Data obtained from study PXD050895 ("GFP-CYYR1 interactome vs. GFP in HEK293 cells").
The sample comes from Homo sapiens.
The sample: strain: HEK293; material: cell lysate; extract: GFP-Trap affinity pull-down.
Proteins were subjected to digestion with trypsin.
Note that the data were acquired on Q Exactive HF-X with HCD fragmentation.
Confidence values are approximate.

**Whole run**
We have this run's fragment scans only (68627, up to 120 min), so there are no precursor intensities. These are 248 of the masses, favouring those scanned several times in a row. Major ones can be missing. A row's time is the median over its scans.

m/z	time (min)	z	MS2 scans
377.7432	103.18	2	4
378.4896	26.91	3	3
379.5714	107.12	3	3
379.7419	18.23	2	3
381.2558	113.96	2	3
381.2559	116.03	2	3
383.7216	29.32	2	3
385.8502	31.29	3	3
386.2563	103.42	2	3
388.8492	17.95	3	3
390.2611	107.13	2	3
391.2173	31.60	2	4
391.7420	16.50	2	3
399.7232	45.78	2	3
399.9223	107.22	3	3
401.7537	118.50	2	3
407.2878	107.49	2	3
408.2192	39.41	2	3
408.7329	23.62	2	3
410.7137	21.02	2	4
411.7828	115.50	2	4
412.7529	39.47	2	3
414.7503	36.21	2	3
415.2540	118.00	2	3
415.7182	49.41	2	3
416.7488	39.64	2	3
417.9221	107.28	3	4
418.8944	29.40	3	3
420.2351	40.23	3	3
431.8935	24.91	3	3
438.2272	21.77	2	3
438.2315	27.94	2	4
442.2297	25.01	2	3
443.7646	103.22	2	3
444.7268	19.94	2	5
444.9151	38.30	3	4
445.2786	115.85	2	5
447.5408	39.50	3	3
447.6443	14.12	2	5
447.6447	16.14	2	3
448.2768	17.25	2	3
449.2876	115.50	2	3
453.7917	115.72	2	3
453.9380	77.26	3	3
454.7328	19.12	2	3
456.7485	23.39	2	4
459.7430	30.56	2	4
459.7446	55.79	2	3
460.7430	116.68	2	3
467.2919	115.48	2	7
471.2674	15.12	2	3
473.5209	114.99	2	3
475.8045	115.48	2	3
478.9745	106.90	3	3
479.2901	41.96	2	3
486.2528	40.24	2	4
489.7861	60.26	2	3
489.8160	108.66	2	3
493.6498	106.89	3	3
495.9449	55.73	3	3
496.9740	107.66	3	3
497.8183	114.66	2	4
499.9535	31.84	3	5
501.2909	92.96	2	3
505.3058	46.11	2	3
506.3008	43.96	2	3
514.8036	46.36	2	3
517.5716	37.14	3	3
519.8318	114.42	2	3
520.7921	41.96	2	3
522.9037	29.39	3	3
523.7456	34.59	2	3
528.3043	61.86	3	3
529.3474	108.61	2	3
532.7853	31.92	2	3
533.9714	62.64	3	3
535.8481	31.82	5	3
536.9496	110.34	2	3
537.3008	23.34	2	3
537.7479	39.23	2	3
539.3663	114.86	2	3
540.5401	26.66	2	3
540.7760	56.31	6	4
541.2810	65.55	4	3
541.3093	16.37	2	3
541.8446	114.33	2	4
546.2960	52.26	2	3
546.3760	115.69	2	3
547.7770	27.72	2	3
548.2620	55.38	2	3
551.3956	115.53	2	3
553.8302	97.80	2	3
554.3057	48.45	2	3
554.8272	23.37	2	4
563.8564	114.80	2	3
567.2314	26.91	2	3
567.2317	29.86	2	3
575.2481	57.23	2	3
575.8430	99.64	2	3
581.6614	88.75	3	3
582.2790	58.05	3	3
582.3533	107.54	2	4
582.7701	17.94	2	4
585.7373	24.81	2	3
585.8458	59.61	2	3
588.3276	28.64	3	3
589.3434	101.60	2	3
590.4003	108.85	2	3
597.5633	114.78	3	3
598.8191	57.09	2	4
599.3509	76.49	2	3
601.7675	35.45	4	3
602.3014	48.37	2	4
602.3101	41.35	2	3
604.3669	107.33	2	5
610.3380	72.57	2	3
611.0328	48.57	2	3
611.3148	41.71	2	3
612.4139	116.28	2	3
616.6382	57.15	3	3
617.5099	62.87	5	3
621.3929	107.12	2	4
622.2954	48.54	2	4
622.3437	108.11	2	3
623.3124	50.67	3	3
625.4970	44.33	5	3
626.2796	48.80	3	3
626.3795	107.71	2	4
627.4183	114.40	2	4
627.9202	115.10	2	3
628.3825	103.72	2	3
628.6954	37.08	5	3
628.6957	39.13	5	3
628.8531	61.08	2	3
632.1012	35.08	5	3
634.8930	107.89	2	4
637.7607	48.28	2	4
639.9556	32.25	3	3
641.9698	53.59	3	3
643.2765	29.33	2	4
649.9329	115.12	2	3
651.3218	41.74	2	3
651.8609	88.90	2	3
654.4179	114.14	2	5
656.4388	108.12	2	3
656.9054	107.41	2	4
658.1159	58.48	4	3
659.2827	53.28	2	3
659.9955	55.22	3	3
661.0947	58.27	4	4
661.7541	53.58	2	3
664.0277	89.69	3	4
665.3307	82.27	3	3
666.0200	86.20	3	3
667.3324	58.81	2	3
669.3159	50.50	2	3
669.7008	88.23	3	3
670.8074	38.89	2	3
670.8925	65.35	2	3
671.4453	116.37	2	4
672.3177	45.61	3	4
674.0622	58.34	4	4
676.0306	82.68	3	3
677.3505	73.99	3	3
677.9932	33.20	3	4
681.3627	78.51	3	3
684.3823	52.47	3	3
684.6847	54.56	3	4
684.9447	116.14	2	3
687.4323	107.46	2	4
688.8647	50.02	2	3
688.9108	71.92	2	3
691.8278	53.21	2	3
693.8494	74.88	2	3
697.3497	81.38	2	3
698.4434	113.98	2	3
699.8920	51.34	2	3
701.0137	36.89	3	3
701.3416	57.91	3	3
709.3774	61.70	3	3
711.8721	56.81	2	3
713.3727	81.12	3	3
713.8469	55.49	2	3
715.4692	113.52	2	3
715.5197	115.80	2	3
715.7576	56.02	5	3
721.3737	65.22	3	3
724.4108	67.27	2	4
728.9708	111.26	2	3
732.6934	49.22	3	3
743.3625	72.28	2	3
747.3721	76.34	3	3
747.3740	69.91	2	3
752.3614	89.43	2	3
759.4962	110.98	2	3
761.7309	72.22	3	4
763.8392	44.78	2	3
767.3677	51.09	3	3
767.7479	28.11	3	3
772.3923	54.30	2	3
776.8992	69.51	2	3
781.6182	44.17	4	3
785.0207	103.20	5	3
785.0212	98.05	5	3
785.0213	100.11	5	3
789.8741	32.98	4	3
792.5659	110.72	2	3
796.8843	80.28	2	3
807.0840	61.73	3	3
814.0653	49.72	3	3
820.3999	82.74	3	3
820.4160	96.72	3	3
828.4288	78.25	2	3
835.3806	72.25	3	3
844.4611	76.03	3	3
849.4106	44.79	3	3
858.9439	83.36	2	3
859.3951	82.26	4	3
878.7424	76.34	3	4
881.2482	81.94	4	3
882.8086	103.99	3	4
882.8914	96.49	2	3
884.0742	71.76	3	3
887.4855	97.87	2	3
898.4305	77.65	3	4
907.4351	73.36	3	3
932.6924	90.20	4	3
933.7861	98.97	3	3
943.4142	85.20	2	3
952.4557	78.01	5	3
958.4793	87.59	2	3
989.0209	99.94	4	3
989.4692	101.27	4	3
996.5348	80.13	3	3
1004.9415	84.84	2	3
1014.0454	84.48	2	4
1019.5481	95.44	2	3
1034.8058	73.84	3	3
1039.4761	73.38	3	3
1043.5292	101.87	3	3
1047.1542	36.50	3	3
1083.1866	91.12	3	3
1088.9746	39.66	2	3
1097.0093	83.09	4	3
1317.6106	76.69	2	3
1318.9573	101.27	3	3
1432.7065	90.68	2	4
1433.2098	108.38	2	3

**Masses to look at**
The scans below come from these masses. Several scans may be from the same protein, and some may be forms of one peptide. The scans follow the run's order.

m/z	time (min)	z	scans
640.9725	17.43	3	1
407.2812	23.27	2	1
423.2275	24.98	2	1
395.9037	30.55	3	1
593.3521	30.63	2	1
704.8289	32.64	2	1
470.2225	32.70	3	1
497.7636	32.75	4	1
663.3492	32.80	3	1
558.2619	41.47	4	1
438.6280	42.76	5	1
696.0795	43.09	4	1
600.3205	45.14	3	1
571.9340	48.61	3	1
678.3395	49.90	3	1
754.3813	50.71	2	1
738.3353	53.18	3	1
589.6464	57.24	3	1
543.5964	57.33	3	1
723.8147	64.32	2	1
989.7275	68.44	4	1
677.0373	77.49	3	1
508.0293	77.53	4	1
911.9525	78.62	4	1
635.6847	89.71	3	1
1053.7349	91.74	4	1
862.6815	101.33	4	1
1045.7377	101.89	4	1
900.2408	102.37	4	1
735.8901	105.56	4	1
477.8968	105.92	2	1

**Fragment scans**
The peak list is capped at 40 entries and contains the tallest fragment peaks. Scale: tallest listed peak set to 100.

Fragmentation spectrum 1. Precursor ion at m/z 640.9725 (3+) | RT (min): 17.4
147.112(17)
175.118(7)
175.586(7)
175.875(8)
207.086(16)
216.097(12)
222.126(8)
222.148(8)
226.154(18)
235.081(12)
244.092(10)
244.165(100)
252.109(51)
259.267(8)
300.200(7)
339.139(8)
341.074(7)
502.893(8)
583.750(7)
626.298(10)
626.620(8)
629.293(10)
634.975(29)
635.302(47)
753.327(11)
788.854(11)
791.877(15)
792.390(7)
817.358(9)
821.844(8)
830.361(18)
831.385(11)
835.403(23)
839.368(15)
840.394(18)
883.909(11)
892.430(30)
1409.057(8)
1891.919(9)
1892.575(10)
Candidate: HNSWSSSSRHPNQATPK
Confidence in the match: 0.99
Ions assigned: y1 = 147.112, y2-H2O = 226.154, b2-NH3 = 235.081, y2 = 244.165, b2 = 252.109, b3 = 339.139, b10++ = 583.750, precursor-H2O+++ = 634.975, precursor-NH3+++ = 635.302, b13++ = 753.327, b14++ = 788.854, y14++ = 791.877, b15-H2O++ = 830.361, y15++ = 835.403, b15++ = 839.368, y16-NH3++ = 883.909, y16++ = 892.430

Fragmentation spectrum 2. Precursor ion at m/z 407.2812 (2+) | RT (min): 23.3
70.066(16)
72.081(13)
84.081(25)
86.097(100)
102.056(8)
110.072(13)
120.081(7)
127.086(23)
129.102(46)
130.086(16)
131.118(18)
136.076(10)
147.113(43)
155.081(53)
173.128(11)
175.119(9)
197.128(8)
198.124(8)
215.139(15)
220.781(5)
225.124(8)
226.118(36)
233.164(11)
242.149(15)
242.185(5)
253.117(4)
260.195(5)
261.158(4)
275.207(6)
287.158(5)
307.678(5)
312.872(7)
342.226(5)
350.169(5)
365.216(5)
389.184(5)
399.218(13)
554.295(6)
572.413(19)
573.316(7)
Candidate: LQAIIKK
Confidence in the match: 0.85
Ions assigned: imm. K-NH3 = 84.081, imm. L/I = 86.097, y1-H2O = 129.102, y1-NH3 = 130.086, y1 = 147.113, b2-NH3 = 225.124, b2 = 242.149, y2 = 275.207, y6-NH3++ = 342.226, y5 = 572.413

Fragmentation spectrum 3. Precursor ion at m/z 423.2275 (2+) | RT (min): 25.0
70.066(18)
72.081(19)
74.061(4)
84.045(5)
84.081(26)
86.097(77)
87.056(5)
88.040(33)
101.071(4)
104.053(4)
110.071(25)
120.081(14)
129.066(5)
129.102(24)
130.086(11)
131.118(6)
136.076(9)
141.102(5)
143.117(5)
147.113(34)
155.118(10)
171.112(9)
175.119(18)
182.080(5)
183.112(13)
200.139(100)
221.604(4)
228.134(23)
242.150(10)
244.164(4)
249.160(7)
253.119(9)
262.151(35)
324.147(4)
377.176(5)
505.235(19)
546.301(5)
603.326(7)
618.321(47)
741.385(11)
Candidate: LNYNPPK
Confidence in the match: 0.90
Ions assigned: imm. P = 70.066, imm. K-NH3 = 84.081, imm. L/I = 86.097, imm. N = 87.056, y1-H2O = 129.102, y1-NH3 = 130.086, imm. Y = 136.076, y1 = 147.113, a2 = 200.139, b2 = 228.134, y2 = 244.164, b4 = 505.235, y5 = 618.321

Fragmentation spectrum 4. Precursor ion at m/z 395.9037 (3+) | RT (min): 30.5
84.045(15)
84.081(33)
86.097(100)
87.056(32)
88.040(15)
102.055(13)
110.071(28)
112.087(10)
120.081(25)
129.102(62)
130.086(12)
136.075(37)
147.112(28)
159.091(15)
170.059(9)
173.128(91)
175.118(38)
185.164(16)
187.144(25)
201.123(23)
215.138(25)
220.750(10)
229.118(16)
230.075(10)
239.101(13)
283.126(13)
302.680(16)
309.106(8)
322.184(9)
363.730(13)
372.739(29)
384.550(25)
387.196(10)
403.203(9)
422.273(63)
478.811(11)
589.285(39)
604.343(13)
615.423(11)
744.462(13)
Candidate: NDLVEALKRK
Confidence in the match: 0.99
Ions assigned: imm. E-H2O = 84.045, imm. K-NH3 = 84.081, imm. L/I = 86.097, a1 = 87.056, imm. D = 88.040, imm. E = 102.055, imm. R-NH3 = 112.087, y1-H2O = 129.102, y1-NH3 = 130.086, y1 = 147.112, b2 = 230.075, y6-H2O++ = 363.730, y6++ = 372.739, y7++ = 422.273, y8++ = 478.811, y5 = 615.423, y6 = 744.462

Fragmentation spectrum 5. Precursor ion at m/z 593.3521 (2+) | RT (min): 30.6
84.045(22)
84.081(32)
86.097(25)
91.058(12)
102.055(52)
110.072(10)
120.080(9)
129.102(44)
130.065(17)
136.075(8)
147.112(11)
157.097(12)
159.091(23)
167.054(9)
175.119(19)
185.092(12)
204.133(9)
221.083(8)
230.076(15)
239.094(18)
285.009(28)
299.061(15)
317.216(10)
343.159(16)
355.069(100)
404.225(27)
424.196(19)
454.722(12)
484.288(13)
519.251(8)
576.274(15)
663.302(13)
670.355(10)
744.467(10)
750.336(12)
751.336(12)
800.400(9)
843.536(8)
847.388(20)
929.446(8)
Same neutral mass as scan 4, at another charge and at about the same time. The peaks in common include scan 4's b2, y1 and y6.
Candidate: NDLVEALKRK
Confidence in the match: 0.90
Ions assigned: imm. E-H2O = 84.045, imm. K-NH3 = 84.081, imm. L/I = 86.097, imm. E = 102.055, y1-H2O = 129.102, y1 = 147.112, b2 = 230.076, b3 = 343.159, y6 = 744.467, y7 = 843.536

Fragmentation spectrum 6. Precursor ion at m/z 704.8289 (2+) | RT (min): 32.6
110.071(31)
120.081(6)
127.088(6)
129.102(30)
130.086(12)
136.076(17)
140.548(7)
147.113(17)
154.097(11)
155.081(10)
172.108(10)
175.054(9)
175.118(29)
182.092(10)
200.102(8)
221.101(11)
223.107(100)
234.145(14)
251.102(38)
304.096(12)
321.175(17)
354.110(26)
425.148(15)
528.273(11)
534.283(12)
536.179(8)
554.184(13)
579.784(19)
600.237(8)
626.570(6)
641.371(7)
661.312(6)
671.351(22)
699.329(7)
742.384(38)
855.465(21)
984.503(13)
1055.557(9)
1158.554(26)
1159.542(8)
Candidate: SYCAEIAHNVSSK
Confidence in the match: 0.99
Ions assigned: imm. H = 110.071, y1-H2O = 129.102, y1-NH3 = 130.086, imm. Y = 136.076, y1 = 147.113, int(CA) = 175.054, a2 = 223.107, y2 = 234.145, b2 = 251.102, int(CAE) = 304.096, y3 = 321.175, b3 = 354.110, b4 = 425.148, y10++ = 528.273, y5 = 534.283, b5-H2O = 536.179, b5 = 554.184, y11++ = 579.784, y12++ = 661.312, y6 = 671.351, y7 = 742.384, y8 = 855.465, y9 = 984.503, y10 = 1055.557, y11 = 1158.554

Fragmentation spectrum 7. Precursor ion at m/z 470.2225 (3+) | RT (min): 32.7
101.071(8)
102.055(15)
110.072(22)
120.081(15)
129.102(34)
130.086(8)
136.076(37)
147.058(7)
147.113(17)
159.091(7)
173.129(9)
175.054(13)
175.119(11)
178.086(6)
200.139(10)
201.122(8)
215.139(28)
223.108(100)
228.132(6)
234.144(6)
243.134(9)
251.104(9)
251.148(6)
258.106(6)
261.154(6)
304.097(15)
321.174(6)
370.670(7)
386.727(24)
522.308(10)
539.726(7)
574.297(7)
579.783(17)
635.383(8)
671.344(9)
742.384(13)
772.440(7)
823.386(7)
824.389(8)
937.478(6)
Same neutral mass as scan 6, in a different charge state and at about the same time. Recurring here: scan 6's b2, y1, y2, y3, y6, y7 and y11++.
Candidate: SYCAEIAHNVSSK
Confidence in the match: 0.99
Ions assigned: imm. E = 102.055, imm. H = 110.072, y1-H2O = 129.102, y1-NH3 = 130.086, imm. Y = 136.076, int(CA-CO) = 147.058, y1 = 147.113, int(CA) = 175.054, int(EI-CO) = 215.139, a2 = 223.108, y2 = 234.144, int(EI) = 243.134, b2 = 251.104, int(CAE) = 304.097, y3 = 321.174, y11++ = 579.783, y6 = 671.344, y7 = 742.384

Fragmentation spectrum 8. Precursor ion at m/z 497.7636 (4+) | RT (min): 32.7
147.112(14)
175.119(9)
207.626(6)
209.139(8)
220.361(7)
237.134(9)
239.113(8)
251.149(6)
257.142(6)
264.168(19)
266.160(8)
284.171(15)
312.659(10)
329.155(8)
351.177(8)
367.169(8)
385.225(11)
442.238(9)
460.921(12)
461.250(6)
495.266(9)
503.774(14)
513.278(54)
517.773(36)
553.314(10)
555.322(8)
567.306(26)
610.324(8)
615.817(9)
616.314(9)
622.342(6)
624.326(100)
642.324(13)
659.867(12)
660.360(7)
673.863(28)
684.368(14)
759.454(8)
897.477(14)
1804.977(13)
Candidate: GDRILEVNHVNVEGATHK
Confidence in the match: 0.99
Ions assigned: y1 = 147.112, int(HV-CO) = 209.139, int(HV) = 237.134, int(TH) = 239.113, y5++ = 257.142, y2-H2O = 266.160, y2 = 284.171, y6-H2O++ = 312.659, b3 = 329.155, int(VNH) = 351.177, int(GATH) = 367.169, b4 = 442.238, y5-H2O = 495.266, y5 = 513.278, b9++ = 517.773, b5 = 555.322, b10++ = 567.306, b11-NH3++ = 615.817, b11-NH3++ isotope = 616.314, b11++ = 624.326, y6 = 642.324, b12++ = 673.863, b6 = 684.368, b8 = 897.477

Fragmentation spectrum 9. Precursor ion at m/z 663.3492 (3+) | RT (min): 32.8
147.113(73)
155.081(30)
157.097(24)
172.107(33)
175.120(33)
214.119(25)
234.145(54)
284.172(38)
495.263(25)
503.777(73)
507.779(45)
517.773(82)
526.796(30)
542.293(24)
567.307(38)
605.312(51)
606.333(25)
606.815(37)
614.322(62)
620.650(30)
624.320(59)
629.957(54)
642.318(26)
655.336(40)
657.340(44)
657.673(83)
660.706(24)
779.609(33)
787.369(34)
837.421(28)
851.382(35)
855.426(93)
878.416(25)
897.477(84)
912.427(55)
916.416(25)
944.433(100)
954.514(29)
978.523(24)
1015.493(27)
Same neutral mass as scan 8, in a different charge state and at about the same time. Shared peaks include that scan's b8, b9++, b10++, b11++, y1, y2 and y6.
Candidate: GDRILEVNHVNVEGATHK
Confidence in the match: 0.90
Ions assigned: y1 = 147.113, y2 = 284.172, y5-H2O = 495.263, b9++ = 517.773, b10++ = 567.307, b11++ = 624.320, y6 = 642.318, precursor-H2O+++ = 657.340, precursor-NH3+++ = 657.673, y8-H2O = 837.421, y8 = 855.426, b8 = 897.477

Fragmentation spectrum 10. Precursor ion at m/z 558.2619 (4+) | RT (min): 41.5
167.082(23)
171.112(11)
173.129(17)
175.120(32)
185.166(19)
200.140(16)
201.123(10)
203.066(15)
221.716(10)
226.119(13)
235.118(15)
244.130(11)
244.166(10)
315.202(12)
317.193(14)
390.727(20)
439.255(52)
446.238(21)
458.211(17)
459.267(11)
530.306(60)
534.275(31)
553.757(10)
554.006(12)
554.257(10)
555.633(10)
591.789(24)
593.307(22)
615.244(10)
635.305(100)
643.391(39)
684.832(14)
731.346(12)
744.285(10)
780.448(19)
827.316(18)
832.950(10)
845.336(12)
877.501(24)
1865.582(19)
Candidate: QMEKDETVSDCSPHIANIGR
Confidence in the match: 0.99
Ions assigned: int(IG) = 171.112, int(TV-CO) = 173.129, y1 = 175.120, int(TV) = 201.123, int(SD) = 203.066, int(PH) = 235.118, int(KD) = 244.130, y7++ = 390.727, y8++ = 439.255, y4 = 459.267, y5 = 530.306, y10++ = 534.275, precursor-H2O++++ = 553.757, precursor-NH3++++ = 554.006, precursor-NH3++++ isotope = 554.257, y11++ = 591.789, b5-NH3 = 615.244, y12++ = 635.305, y6 = 643.391, b6-NH3 = 744.285, y7 = 780.448, b7-NH3 = 845.336, y8 = 877.501

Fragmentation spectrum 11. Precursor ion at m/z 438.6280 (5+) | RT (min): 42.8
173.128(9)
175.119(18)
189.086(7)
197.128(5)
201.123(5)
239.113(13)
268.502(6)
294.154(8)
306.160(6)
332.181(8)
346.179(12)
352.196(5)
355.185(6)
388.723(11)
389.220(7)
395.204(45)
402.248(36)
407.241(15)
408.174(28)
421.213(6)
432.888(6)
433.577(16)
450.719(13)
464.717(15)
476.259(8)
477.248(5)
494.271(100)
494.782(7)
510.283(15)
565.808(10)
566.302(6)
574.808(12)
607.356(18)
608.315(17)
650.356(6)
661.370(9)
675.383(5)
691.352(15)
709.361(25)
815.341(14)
Candidate: YRHDENILESEPIVYRR
Confidence in the match: 0.90
Ions assigned: y1 = 175.119, y6+++ = 268.502, y6++ = 402.248, b6++ = 408.174, b7++ = 464.717, y8++ = 510.283, y9-H2O++ = 565.808, y9++ = 574.808, b6 = 815.341

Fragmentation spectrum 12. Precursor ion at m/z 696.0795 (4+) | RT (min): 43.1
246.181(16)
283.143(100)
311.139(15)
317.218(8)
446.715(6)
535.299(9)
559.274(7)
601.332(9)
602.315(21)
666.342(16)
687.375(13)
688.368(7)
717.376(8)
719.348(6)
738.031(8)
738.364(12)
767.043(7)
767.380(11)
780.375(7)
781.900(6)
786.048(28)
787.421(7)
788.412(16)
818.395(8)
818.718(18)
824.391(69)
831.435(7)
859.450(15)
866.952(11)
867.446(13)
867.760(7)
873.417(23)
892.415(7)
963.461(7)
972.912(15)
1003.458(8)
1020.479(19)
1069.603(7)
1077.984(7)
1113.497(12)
Candidate: YFDGSGGNNHAVEHYRETGYPLAVK
Confidence in the match: 0.90
Ions assigned: y2 = 246.181, a2 = 283.143, b2 = 311.139, y3 = 317.218, y12++ = 717.376, y20+++ = 738.031, y20+++ isotope = 738.364, y21+++ = 767.043, y21+++ isotope = 767.380, y13++ = 781.900, y22+++ = 786.048, y23+++ = 824.391, y14++ = 831.435, y15++ = 866.952, y15++ isotope = 867.446, y24+++ = 873.417

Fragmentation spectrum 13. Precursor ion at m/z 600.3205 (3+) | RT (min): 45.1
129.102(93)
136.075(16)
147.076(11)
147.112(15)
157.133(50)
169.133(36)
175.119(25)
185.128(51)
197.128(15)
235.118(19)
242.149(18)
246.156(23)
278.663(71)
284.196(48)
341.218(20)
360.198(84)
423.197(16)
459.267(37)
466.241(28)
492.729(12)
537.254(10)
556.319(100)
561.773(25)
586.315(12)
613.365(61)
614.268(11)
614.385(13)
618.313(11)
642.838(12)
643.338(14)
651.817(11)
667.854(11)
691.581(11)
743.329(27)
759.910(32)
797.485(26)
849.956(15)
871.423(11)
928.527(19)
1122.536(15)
Candidate: RQAEEEKMALPELVR
Confidence in the match: 0.90
Ions assigned: y1 = 175.119, b8-H2O++ = 492.729, b9++ = 537.254, y5 = 613.365, b6 = 743.329, y7 = 797.485, b7 = 871.423, y8 = 928.527
Probably co-isolated: ALVLPHIASHHQVDPTEPVGGAR/4 at m/z 601.07, with b2 = 185.128, y2 = 246.156, b3 = 284.196, y4 = 360.198, y5 = 459.267, y6 = 556.319

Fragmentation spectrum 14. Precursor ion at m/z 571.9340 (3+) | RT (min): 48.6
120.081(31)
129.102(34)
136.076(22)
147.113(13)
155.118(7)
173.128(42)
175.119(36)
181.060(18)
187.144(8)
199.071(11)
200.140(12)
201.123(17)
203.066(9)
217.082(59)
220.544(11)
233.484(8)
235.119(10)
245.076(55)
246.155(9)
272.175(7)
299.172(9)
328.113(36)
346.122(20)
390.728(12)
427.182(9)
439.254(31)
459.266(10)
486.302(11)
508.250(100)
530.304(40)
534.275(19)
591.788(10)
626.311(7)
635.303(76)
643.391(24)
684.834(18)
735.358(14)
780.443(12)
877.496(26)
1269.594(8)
Compared with scan 10, this peptide measures about 516.24 Da lighter. Shared peaks include that scan's y6, y7, y7++, y8, y8++, y10++, y11++ and y12++.
Candidate: DETVSDCSPHIANIGR
Confidence in the match: 0.99
Ions assigned: int(TV-CO) = 173.128, y1 = 175.119, int(TV) = 201.123, int(SD) = 203.066, a2 = 217.082, int(PH) = 235.119, b2 = 245.076, int(IAN) = 299.172, b3-H2O = 328.113, b3 = 346.122, y7++ = 390.728, b4-H2O = 427.182, y8++ = 439.254, y4 = 459.266, y5 = 530.304, y10++ = 534.275, y11++ = 591.788, y12++ = 635.303, y6 = 643.391, y13++ = 684.834, y14++ = 735.358, y7 = 780.443, y8 = 877.496, y12 = 1269.594

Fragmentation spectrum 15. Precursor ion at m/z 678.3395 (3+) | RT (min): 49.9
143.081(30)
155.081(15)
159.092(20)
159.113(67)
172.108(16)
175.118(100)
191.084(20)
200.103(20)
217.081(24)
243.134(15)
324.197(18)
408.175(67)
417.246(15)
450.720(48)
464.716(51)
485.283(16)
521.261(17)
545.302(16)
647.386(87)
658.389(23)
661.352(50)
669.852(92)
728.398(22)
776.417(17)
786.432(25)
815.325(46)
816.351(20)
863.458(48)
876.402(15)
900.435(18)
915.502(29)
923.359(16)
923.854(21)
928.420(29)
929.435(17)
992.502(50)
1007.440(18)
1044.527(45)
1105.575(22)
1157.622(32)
Compared with scan 11, the neutral mass is about 156.11 Da lighter. Shared peaks include that scan's b6++, b7++ and y1. Moved by the same mass, divided by the ion's charge: scan 11's y6++ to 324.197 (y5++ here).
Candidate: YRHDENILESEPIVYR
Confidence in the match: 0.90
Ions assigned: y1 = 175.118, y5++ = 324.197, b6++ = 408.175, b7++ = 464.716, b8++ = 521.261, y5 = 647.386, y7 = 863.458, a7 = 900.435, b7 = 928.420, y8 = 992.502, y9 = 1105.575

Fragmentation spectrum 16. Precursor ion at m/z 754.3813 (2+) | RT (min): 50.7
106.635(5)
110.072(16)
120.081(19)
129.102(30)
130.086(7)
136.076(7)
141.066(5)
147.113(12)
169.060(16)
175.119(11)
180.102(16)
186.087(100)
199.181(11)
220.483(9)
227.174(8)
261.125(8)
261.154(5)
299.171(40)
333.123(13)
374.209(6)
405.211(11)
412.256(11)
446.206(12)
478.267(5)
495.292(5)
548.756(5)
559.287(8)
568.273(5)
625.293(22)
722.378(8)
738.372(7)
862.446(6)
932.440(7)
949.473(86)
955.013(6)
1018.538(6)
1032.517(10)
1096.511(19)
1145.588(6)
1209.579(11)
Candidate: GQILM[Oxidation]PNIGYGSNK
Confidence in the match: 0.99
Ions assigned: y1-H2O = 129.102, y1-NH3 = 130.086, imm. Y = 136.076, y1 = 147.113, b2-NH3 = 169.060, b2 = 186.087, int(IL-CO) = 199.181, int(IL) = 227.174, int(LM[Oxidation]) = 261.125, y2 = 261.154, b3 = 299.171, int(ILM[Oxidation]) = 374.209, y4 = 405.211, b4 = 412.256, b5-CH4SO = 495.292, y10++ = 548.756, b5 = 559.287, y5 = 568.273, y6 = 625.293, precursor-CH4SO++ = 722.378, y7 = 738.372, y9-NH3 = 932.440, y9 = 949.473, y10 = 1096.511, y11-CH4SO = 1145.588, y11 = 1209.579

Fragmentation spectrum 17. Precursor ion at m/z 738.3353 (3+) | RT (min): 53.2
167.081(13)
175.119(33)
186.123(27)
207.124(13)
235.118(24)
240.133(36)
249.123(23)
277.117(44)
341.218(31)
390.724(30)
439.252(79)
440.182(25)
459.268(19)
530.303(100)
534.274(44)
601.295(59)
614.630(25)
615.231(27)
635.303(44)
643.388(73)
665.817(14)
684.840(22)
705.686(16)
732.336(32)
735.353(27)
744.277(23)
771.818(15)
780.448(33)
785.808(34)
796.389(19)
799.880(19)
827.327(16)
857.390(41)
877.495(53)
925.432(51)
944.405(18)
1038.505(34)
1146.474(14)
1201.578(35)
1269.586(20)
Compared with scan 10, the neutral mass is about 17.03 Da lighter. The peaks in common include scan 10's y5, y6, y7, y7++, y8, y8++, y10++ and y12++.
Candidate: [Gln->pyro-Glu]-QMEKDETVSDCSPHIANIGR
Confidence in the match: 0.99
Ions assigned: y1 = 175.119, int(PH-CO) = 207.124, int(PH) = 235.118, y7++ = 390.724, y8++ = 439.252, y4 = 459.268, y5 = 530.303, y10++ = 534.274, y17+++ = 614.630, y12++ = 635.303, y6 = 643.388, y13++ = 684.840, precursor-H2O+++ = 732.336, y14++ = 735.353, b6 = 744.277, y7 = 780.448, b14++ = 785.808, y15++ = 799.880, b7-H2O = 827.327, y16++ = 857.390, y8 = 877.495, b8 = 944.405, b10 = 1146.474, y12 = 1269.586

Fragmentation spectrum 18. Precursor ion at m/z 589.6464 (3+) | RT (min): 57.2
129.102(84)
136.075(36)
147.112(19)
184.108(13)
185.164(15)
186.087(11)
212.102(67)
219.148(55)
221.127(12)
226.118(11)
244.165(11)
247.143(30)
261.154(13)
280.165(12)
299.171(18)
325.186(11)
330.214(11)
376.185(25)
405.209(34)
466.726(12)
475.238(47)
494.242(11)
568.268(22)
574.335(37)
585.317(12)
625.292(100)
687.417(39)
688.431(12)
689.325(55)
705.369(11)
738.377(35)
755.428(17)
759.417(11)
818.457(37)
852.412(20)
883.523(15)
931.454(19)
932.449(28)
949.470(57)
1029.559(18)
Compared with scan 16, this peptide measures about 259.17 Da heavier. The peaks in common include that scan's y1, y2, y4, y5, y6, y7 and y9. Shifted by that mass: scan 16's b5 to 818.457 (b7 here).
Candidate: FKGQILMPNIGYGSNK
Confidence in the match: 0.99
Ions assigned: y1-H2O = 129.102, imm. Y = 136.075, y1 = 147.112, int(PN-CO) = 184.108, int(GQ) = 186.087, int(PN) = 212.102, y2 = 261.154, int(GQI) = 299.171, int(PNI) = 325.186, y4 = 405.209, y9-NH3++ = 466.726, y9++ = 475.238, y5 = 568.268, b5 = 574.335, y6 = 625.292, b6 = 687.417, y7 = 738.377, b7 = 818.457, y8 = 852.412, y9-H2O = 931.454, y9-NH3 = 932.449, y9 = 949.470, b9 = 1029.559

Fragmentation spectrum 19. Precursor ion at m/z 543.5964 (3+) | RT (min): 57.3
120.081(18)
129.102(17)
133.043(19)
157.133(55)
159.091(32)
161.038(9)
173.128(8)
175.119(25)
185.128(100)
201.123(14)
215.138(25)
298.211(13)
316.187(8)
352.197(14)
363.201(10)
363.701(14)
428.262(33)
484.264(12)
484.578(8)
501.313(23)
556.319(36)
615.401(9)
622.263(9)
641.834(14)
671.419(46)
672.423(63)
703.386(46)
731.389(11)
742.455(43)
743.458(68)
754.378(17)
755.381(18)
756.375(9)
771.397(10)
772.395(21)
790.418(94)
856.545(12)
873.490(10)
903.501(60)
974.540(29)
Candidate: GCWDSIHVVEVQEK
Confidence in the match: 0.90
Ions assigned: y1-H2O = 129.102, a2 = 133.043, imm. W = 159.091, b2 = 161.038, y8++ = 484.264, y11++ = 641.834, y6 = 731.389
Probably co-isolated: IALSFQGRPV/2 at m/z 544.32, with b2 = 185.128, y2 = 215.138, b3 = 298.211, y4 = 428.262, y5 = 556.319, y6 = 703.386, y7 = 790.418, b8 = 873.490, y8 = 903.501, y9 = 974.540

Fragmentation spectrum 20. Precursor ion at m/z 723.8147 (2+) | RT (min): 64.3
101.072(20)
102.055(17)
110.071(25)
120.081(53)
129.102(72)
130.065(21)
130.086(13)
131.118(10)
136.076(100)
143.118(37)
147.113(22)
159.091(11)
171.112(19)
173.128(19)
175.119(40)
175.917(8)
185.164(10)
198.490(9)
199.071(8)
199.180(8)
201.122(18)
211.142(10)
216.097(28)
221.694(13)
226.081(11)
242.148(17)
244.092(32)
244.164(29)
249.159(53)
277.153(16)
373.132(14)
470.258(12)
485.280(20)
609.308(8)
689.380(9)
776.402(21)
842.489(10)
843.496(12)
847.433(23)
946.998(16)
Candidate: NEEYFM[Oxidation]FPEPK
Confidence in the match: 0.99
Ions assigned: imm. E = 102.055, imm. F = 120.081, y1-H2O = 129.102, y1-NH3 = 130.086, imm. Y = 136.076, y1 = 147.113, a2 = 216.097, b2-H2O = 226.081, b2 = 244.092, y2 = 244.164, b3 = 373.132, y4 = 470.258, y7-CH4SO = 847.433

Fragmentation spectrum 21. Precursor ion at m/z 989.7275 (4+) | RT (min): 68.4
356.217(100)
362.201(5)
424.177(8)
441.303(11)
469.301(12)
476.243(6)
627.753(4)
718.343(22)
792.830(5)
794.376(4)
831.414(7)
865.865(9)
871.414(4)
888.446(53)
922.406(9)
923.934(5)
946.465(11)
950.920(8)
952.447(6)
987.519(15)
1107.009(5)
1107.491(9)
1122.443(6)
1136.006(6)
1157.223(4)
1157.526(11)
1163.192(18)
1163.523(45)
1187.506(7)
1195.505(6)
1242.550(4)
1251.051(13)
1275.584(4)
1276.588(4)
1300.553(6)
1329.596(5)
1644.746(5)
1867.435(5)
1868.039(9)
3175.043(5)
Candidate: ILEIPGPGDNQHFGDLHQTELGPSGAGCQVGINQNGTGK
Confidence in the match: 0.60
Ions assigned: b3 = 356.217, y4 = 362.201, int(PGPGD) = 424.177, a4 = 441.303, b4 = 469.301, y5 = 476.243, y7 = 718.343, y17++ = 794.376, y8 = 831.414, y9-NH3 = 871.414, y9 = 888.446, y10 = 987.519, y35+++ = 1163.192, y35+++ isotope = 1163.523, y13 = 1275.584, y13 isotope = 1276.588, y14-NH3 = 1329.596, y18 = 1644.746

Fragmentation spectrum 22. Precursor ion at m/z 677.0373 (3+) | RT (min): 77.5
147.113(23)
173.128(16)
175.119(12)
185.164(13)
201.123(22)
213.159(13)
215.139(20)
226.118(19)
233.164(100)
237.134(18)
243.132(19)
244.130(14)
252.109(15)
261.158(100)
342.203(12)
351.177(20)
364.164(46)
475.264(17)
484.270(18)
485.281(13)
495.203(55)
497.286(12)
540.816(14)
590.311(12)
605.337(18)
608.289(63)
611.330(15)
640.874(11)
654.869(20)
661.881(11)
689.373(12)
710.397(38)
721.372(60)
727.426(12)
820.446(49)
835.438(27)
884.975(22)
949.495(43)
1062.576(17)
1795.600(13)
Candidate: FLVHNVKELEVLLMCNK
Confidence in the match: 0.99
Ions assigned: y1 = 147.113, int(LV-CO) = 185.164, int(LV) = 213.159, int(EL-CO) = 215.139, a2 = 233.164, int(VH) = 237.134, int(EL) = 243.132, y2-NH3 = 244.130, int(HN) = 252.109, b2 = 261.158, int(LEV) = 342.203, int(VHN) = 351.177, y3 = 364.164, b8-H2O++ = 475.264, b8++ = 484.270, y4 = 495.203, b4 = 497.286, b9++ = 540.816, b10++ = 605.337, y5 = 608.289, b5 = 611.330, b11++ = 654.869, b6 = 710.397, y6 = 721.372, y7 = 820.446, y14++ = 835.438, b15++ = 884.975, y8 = 949.495, y9 = 1062.576

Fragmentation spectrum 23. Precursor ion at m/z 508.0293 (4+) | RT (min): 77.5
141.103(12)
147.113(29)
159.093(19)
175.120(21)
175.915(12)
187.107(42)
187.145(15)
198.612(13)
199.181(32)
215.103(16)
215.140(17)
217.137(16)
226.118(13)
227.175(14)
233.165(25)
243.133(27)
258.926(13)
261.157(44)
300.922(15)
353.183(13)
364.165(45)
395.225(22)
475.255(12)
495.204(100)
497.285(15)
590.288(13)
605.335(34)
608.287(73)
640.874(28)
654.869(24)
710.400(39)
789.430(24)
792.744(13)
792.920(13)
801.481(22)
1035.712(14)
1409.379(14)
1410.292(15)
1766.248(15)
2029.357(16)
Same neutral mass as scan 22, in a different charge state and at about the same time. Shared peaks include that scan's b4, b6, b10++, b11++, y1, y3, y4 and y5.
Candidate: FLVHNVKELEVLLMCNK
Confidence in the match: 0.99
Ions assigned: y1 = 147.113, int(LL-CO) = 199.181, int(EL-CO) = 215.140, int(LL) = 227.175, a2 = 233.165, int(EL) = 243.133, b2 = 261.157, y3 = 364.165, y4 = 495.204, b4 = 497.285, b10++ = 605.335, y5 = 608.287, b11++ = 654.869, b6 = 710.400

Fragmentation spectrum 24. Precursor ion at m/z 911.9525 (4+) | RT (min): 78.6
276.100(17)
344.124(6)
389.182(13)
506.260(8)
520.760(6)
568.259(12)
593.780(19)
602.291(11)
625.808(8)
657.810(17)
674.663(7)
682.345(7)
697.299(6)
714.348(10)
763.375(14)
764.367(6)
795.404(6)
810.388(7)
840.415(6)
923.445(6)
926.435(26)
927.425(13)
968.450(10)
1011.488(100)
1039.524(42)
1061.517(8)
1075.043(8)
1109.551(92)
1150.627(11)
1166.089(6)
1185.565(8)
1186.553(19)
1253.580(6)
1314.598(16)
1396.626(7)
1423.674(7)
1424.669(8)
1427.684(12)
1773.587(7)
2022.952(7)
Candidate: YTQRVDYIM[Oxidation]QLPVPMDAALNKEELLEYEEK
Confidence in the match: 0.90
Ions assigned: int(M[Oxidation]Q) = 276.100, int(PMD) = 344.124, int(IM[Oxidation]Q) = 389.182, y4 = 568.259, b9++ = 593.780, b10++ = 657.810, y17+++ = 674.663, y5 = 697.299, b11++ = 714.348, b6 = 763.375, y13-H2O++ = 795.404, y6 = 810.388, b7 = 926.435, y17++ = 1011.488, b8 = 1039.524, y19++ = 1109.551, y20++ = 1166.089, b9 = 1186.553, b10 = 1314.598, y11 = 1423.674, y11 isotope = 1424.669, b11 = 1427.684

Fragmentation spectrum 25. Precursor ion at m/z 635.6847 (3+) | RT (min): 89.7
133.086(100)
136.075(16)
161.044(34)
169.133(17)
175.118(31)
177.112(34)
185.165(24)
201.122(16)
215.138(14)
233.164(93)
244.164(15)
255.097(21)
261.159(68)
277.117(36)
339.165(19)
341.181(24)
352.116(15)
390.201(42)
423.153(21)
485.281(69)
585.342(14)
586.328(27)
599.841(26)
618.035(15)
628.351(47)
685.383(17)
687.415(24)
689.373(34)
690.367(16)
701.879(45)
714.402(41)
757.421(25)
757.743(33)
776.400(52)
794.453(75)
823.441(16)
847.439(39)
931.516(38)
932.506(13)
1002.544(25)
Candidate: IFEIFGPVAHPFYVLR
Confidence in the match: 0.99
Ions assigned: imm. Y = 136.075, y1 = 175.118, a2 = 233.164, b2 = 261.159, int(FE) = 277.117, b3 = 390.201, b4-H2O = 485.281, y10++ = 599.841, y11++ = 628.351, b6-H2O = 689.373, y12++ = 701.879, y6 = 794.453, y7 = 931.516, y8 = 1002.544

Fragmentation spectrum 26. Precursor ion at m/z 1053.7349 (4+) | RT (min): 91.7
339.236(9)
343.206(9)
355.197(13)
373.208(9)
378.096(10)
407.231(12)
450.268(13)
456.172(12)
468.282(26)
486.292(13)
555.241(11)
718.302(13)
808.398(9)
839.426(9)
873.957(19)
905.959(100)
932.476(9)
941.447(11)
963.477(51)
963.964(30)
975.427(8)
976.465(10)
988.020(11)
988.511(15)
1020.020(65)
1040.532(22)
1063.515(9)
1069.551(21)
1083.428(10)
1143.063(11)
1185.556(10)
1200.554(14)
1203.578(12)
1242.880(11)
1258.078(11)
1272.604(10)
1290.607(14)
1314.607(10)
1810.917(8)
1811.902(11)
Candidate: LGTITPDGADVYSYDEDDM[Oxidation]VLDPSLAEHLSHFGIDM[Oxidation]LK
Confidence in the match: 0.85
Ions assigned: int(GTIT) = 373.208, int(DDM[Oxidation]) = 378.096, y3 = 407.231, int(PDGAD) = 456.172, b5-H2O = 468.282, b5 = 486.292, int(PDGADV) = 555.241, y7 = 839.426, y16-CH4SO++ = 873.957, y16++ = 905.959, b10 = 941.447, y17++ = 963.477, y18-CH4SO++ = 988.020, y18++ = 1020.020, b11 = 1040.532, y9 = 1063.515, y19++ = 1069.551, y20++ = 1143.063, b12-H2O = 1185.556, b12 = 1203.578, y33+++ = 1242.880, y22++ = 1258.078, b13-H2O = 1272.604, b13 = 1290.607, y16 = 1810.917

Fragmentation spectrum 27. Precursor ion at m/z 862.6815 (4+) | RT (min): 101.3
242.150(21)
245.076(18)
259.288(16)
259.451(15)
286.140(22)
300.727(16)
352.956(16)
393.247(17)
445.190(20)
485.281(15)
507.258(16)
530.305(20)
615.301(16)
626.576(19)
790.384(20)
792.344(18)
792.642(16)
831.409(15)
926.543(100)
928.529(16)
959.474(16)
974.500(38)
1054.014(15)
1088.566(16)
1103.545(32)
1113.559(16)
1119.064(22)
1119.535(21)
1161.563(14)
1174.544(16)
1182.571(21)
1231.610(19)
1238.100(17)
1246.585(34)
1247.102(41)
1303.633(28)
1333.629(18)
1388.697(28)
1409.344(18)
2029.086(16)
Candidate: TVEDLDGLIQQIYRDQDLTQEIAMEHFVK
Confidence in the match: 0.90
Ions assigned: y3 = 393.247, b4 = 445.190, y4 = 530.305, y6 = 790.384, y20+++ = 831.409, y8 = 974.500, y9 = 1103.545, y19++ = 1182.571, y10 = 1231.610, y20-NH3++ = 1238.100

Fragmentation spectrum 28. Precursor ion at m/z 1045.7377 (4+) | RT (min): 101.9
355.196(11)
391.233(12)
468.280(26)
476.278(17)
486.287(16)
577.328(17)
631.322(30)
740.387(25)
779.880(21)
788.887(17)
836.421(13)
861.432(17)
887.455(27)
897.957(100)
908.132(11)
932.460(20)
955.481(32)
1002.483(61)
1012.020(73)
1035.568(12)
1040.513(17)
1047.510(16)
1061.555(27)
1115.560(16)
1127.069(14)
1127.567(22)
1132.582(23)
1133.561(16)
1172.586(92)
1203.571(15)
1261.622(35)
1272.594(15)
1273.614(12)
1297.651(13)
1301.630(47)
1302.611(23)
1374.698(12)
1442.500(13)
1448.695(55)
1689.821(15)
Compared with scan 26, the neutral mass is about 31.99 Da lighter. The peaks in common include scan 26's b5, b11 and b12. Shifted by that mass, divided by the ion's charge: that scan's y20++ to 1127.069.
Candidate: LGTITPDGADVYSYDEDDMVLDPSLAEHLSHFGIDMLK
Confidence in the match: 0.90
Ions assigned: y3 = 391.233, b5-H2O = 468.280, b5 = 486.287, y13-H2O++ = 740.387, y16++ = 897.957, y17++ = 955.481, y18++ = 1012.020, b11 = 1040.513, y9 = 1047.510, y19++ = 1061.555, y20++ = 1127.069, y20++ isotope = 1127.567, b12 = 1203.571, b13-H2O = 1272.594, y11 = 1297.651
Probably co-isolated: RTLSSSTQASLEIDSLFEGIDFYTSITR/3 at m/z 1046.52, with y4 = 476.278, y5 = 577.328, b8 = 861.432, y7 = 887.455, y8 = 1002.483, y9 = 1115.560, b11 = 1132.582, y10 = 1172.586, b12 = 1261.622, y11 = 1301.630, b13 = 1374.698, y12 = 1448.695

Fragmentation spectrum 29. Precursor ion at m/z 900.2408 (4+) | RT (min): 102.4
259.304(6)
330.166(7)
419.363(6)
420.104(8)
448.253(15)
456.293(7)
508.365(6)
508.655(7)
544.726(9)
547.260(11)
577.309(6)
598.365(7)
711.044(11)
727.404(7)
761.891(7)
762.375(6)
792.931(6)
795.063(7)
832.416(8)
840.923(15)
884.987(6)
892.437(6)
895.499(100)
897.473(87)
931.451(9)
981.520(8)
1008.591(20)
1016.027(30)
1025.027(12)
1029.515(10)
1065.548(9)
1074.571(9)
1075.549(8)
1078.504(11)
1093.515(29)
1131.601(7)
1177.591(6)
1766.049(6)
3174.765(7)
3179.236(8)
Candidate: VSLRDSSLEADHVISAIPASVLSELLPAEAAPLAR
Confidence in the match: 0.90
Ions assigned: int(SLE) = 330.166, y9++ = 448.253, b4 = 456.293, y6 = 598.365, y7 = 727.404, b14++ = 761.891, b16-NH3++ = 832.416, b16++ = 840.923, y9 = 895.499, b17++ = 897.473, b19++ = 981.520, y10 = 1008.591, b20-H2O++ = 1016.027, b20++ = 1025.027, b21-H2O++ = 1065.548, b21++ = 1074.571

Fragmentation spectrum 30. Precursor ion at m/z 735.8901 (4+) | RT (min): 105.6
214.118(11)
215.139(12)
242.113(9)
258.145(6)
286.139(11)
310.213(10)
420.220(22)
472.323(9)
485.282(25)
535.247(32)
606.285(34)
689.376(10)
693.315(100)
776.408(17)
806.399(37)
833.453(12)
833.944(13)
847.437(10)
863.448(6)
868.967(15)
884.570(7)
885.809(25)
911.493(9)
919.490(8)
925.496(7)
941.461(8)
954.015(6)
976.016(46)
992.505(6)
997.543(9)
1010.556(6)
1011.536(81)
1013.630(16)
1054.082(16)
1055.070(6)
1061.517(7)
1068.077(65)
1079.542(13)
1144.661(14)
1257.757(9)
Candidate: DGLGGLPDIVRDRVTSAVEALLSADSASR
Confidence in the match: 0.90
Ions assigned: a3 = 258.145, b3 = 286.139, y4 = 420.220, y5 = 535.247, y6 = 606.285, y7 = 693.315, y8 = 806.399, y26+++ = 885.809, b18++ = 911.493, y9 = 919.490, b19++ = 976.016, b20++ = 1011.536, b21++ = 1068.077

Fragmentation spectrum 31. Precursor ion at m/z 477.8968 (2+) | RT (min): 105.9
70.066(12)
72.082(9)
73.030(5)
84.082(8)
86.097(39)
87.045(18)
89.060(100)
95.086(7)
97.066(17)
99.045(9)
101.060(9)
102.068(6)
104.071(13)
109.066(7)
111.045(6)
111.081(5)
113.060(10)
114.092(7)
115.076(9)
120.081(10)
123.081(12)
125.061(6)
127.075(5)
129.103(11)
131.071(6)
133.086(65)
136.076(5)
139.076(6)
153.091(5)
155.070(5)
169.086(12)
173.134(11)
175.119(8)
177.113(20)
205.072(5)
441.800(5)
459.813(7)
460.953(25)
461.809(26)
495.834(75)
Candidate: unassigned

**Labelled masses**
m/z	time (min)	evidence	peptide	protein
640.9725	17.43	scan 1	HNSWSSSSRHPNQATPK	EDC3
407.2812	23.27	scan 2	LQAIIKK	RCN2
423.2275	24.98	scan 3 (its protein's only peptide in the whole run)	LNYNPPK	GAN (rests on one peptide)
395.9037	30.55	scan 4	NDLVEALKRK	CAPZB
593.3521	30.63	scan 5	NDLVEALKRK	CAPZB
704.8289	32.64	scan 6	SYCAEIAHNVSSK	RPL32
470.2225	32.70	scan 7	SYCAEIAHNVSSK	RPL32
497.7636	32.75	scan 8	GDRILEVNHVNVEGATHK	SNX27
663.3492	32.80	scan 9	GDRILEVNHVNVEGATHK	SNX27
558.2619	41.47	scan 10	QMEKDETVSDCSPHIANIGR	CAPZB
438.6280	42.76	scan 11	YRHDENILESEPIVYRR	EDC3
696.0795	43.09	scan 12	YFDGSGGNNHAVEHYRETGYPLAVK	USP5
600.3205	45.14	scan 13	RQAEEEKMALPELVR	USP5
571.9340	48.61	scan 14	DETVSDCSPHIANIGR	CAPZB
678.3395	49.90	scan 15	YRHDENILESEPIVYR	EDC3
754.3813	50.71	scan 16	GQILM[Oxidation]PNIGYGSNK	RPL32
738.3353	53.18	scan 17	[Gln->pyro-Glu]-QMEKDETVSDCSPHIANIGR	CAPZB
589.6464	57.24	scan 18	FKGQILMPNIGYGSNK	RPL32
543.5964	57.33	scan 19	GCWDSIHVVEVQEK	CAPZB
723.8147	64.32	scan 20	NEEYFM[Oxidation]FPEPK	MELK
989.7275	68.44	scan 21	ILEIPGPGDNQHFGDLHQTELGPSGAGCQVGINQNGTGK (uncertain)	EDC3, if the peptide is right
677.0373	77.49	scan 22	FLVHNVKELEVLLMCNK	RPL32
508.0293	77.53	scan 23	FLVHNVKELEVLLMCNK	RPL32
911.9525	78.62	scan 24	YTQRVDYIM[Oxidation]QLPVPMDAALNKEELLEYEEK	USP5
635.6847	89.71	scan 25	IFEIFGPVAHPFYVLR	NAF1
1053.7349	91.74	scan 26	LGTITPDGADVYSYDEDDM[Oxidation]VLDPSLAEHLSHFGIDM[Oxidation]LK	USP5
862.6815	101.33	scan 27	TVEDLDGLIQQIYRDQDLTQEIAMEHFVK	AKAP8L
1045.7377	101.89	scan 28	LGTITPDGADVYSYDEDDMVLDPSLAEHLSHFGIDMLK	USP5
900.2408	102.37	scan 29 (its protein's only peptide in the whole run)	VSLRDSSLEADHVISAIPASVLSELLPAEAAPLAR	PPOX (rests on one peptide)
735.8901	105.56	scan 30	DGLGGLPDIVRDRVTSAVEALLSADSASR	USP5
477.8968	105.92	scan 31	not assigned	-

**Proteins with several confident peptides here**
- Scans 1, 11 and 15: 3 peptides of Enhancer of mRNA-decapping protein 3 (EDC3, Q96F86). These scans cover residues 159-175 and 244-260 of its 508 residues. Scan 21 may belong here too.
- Scans 4, 5, 10, 14, 17 and 19: 4 peptides of F-actin-capping protein subunit beta (CAPZB, P47756). These scans cover residues 146-159, 196-215 and 260-269 of its 272 residues.
- Scans 6, 7, 16, 18, 22 and 23: 4 peptides of Large ribosomal subunit protein eL32 (RPL32, P62910). These scans cover residues 49-64 and 77-106 of its 135 residues.
- Scans 12, 13, 24, 26, 28 and 30: 5 peptides of Ubiquitin carboxyl-terminal hydrolase 5 (USP5, P45974). These scans cover residues 134-162, 223-285, 479-508 and 510-524 of its 858 residues.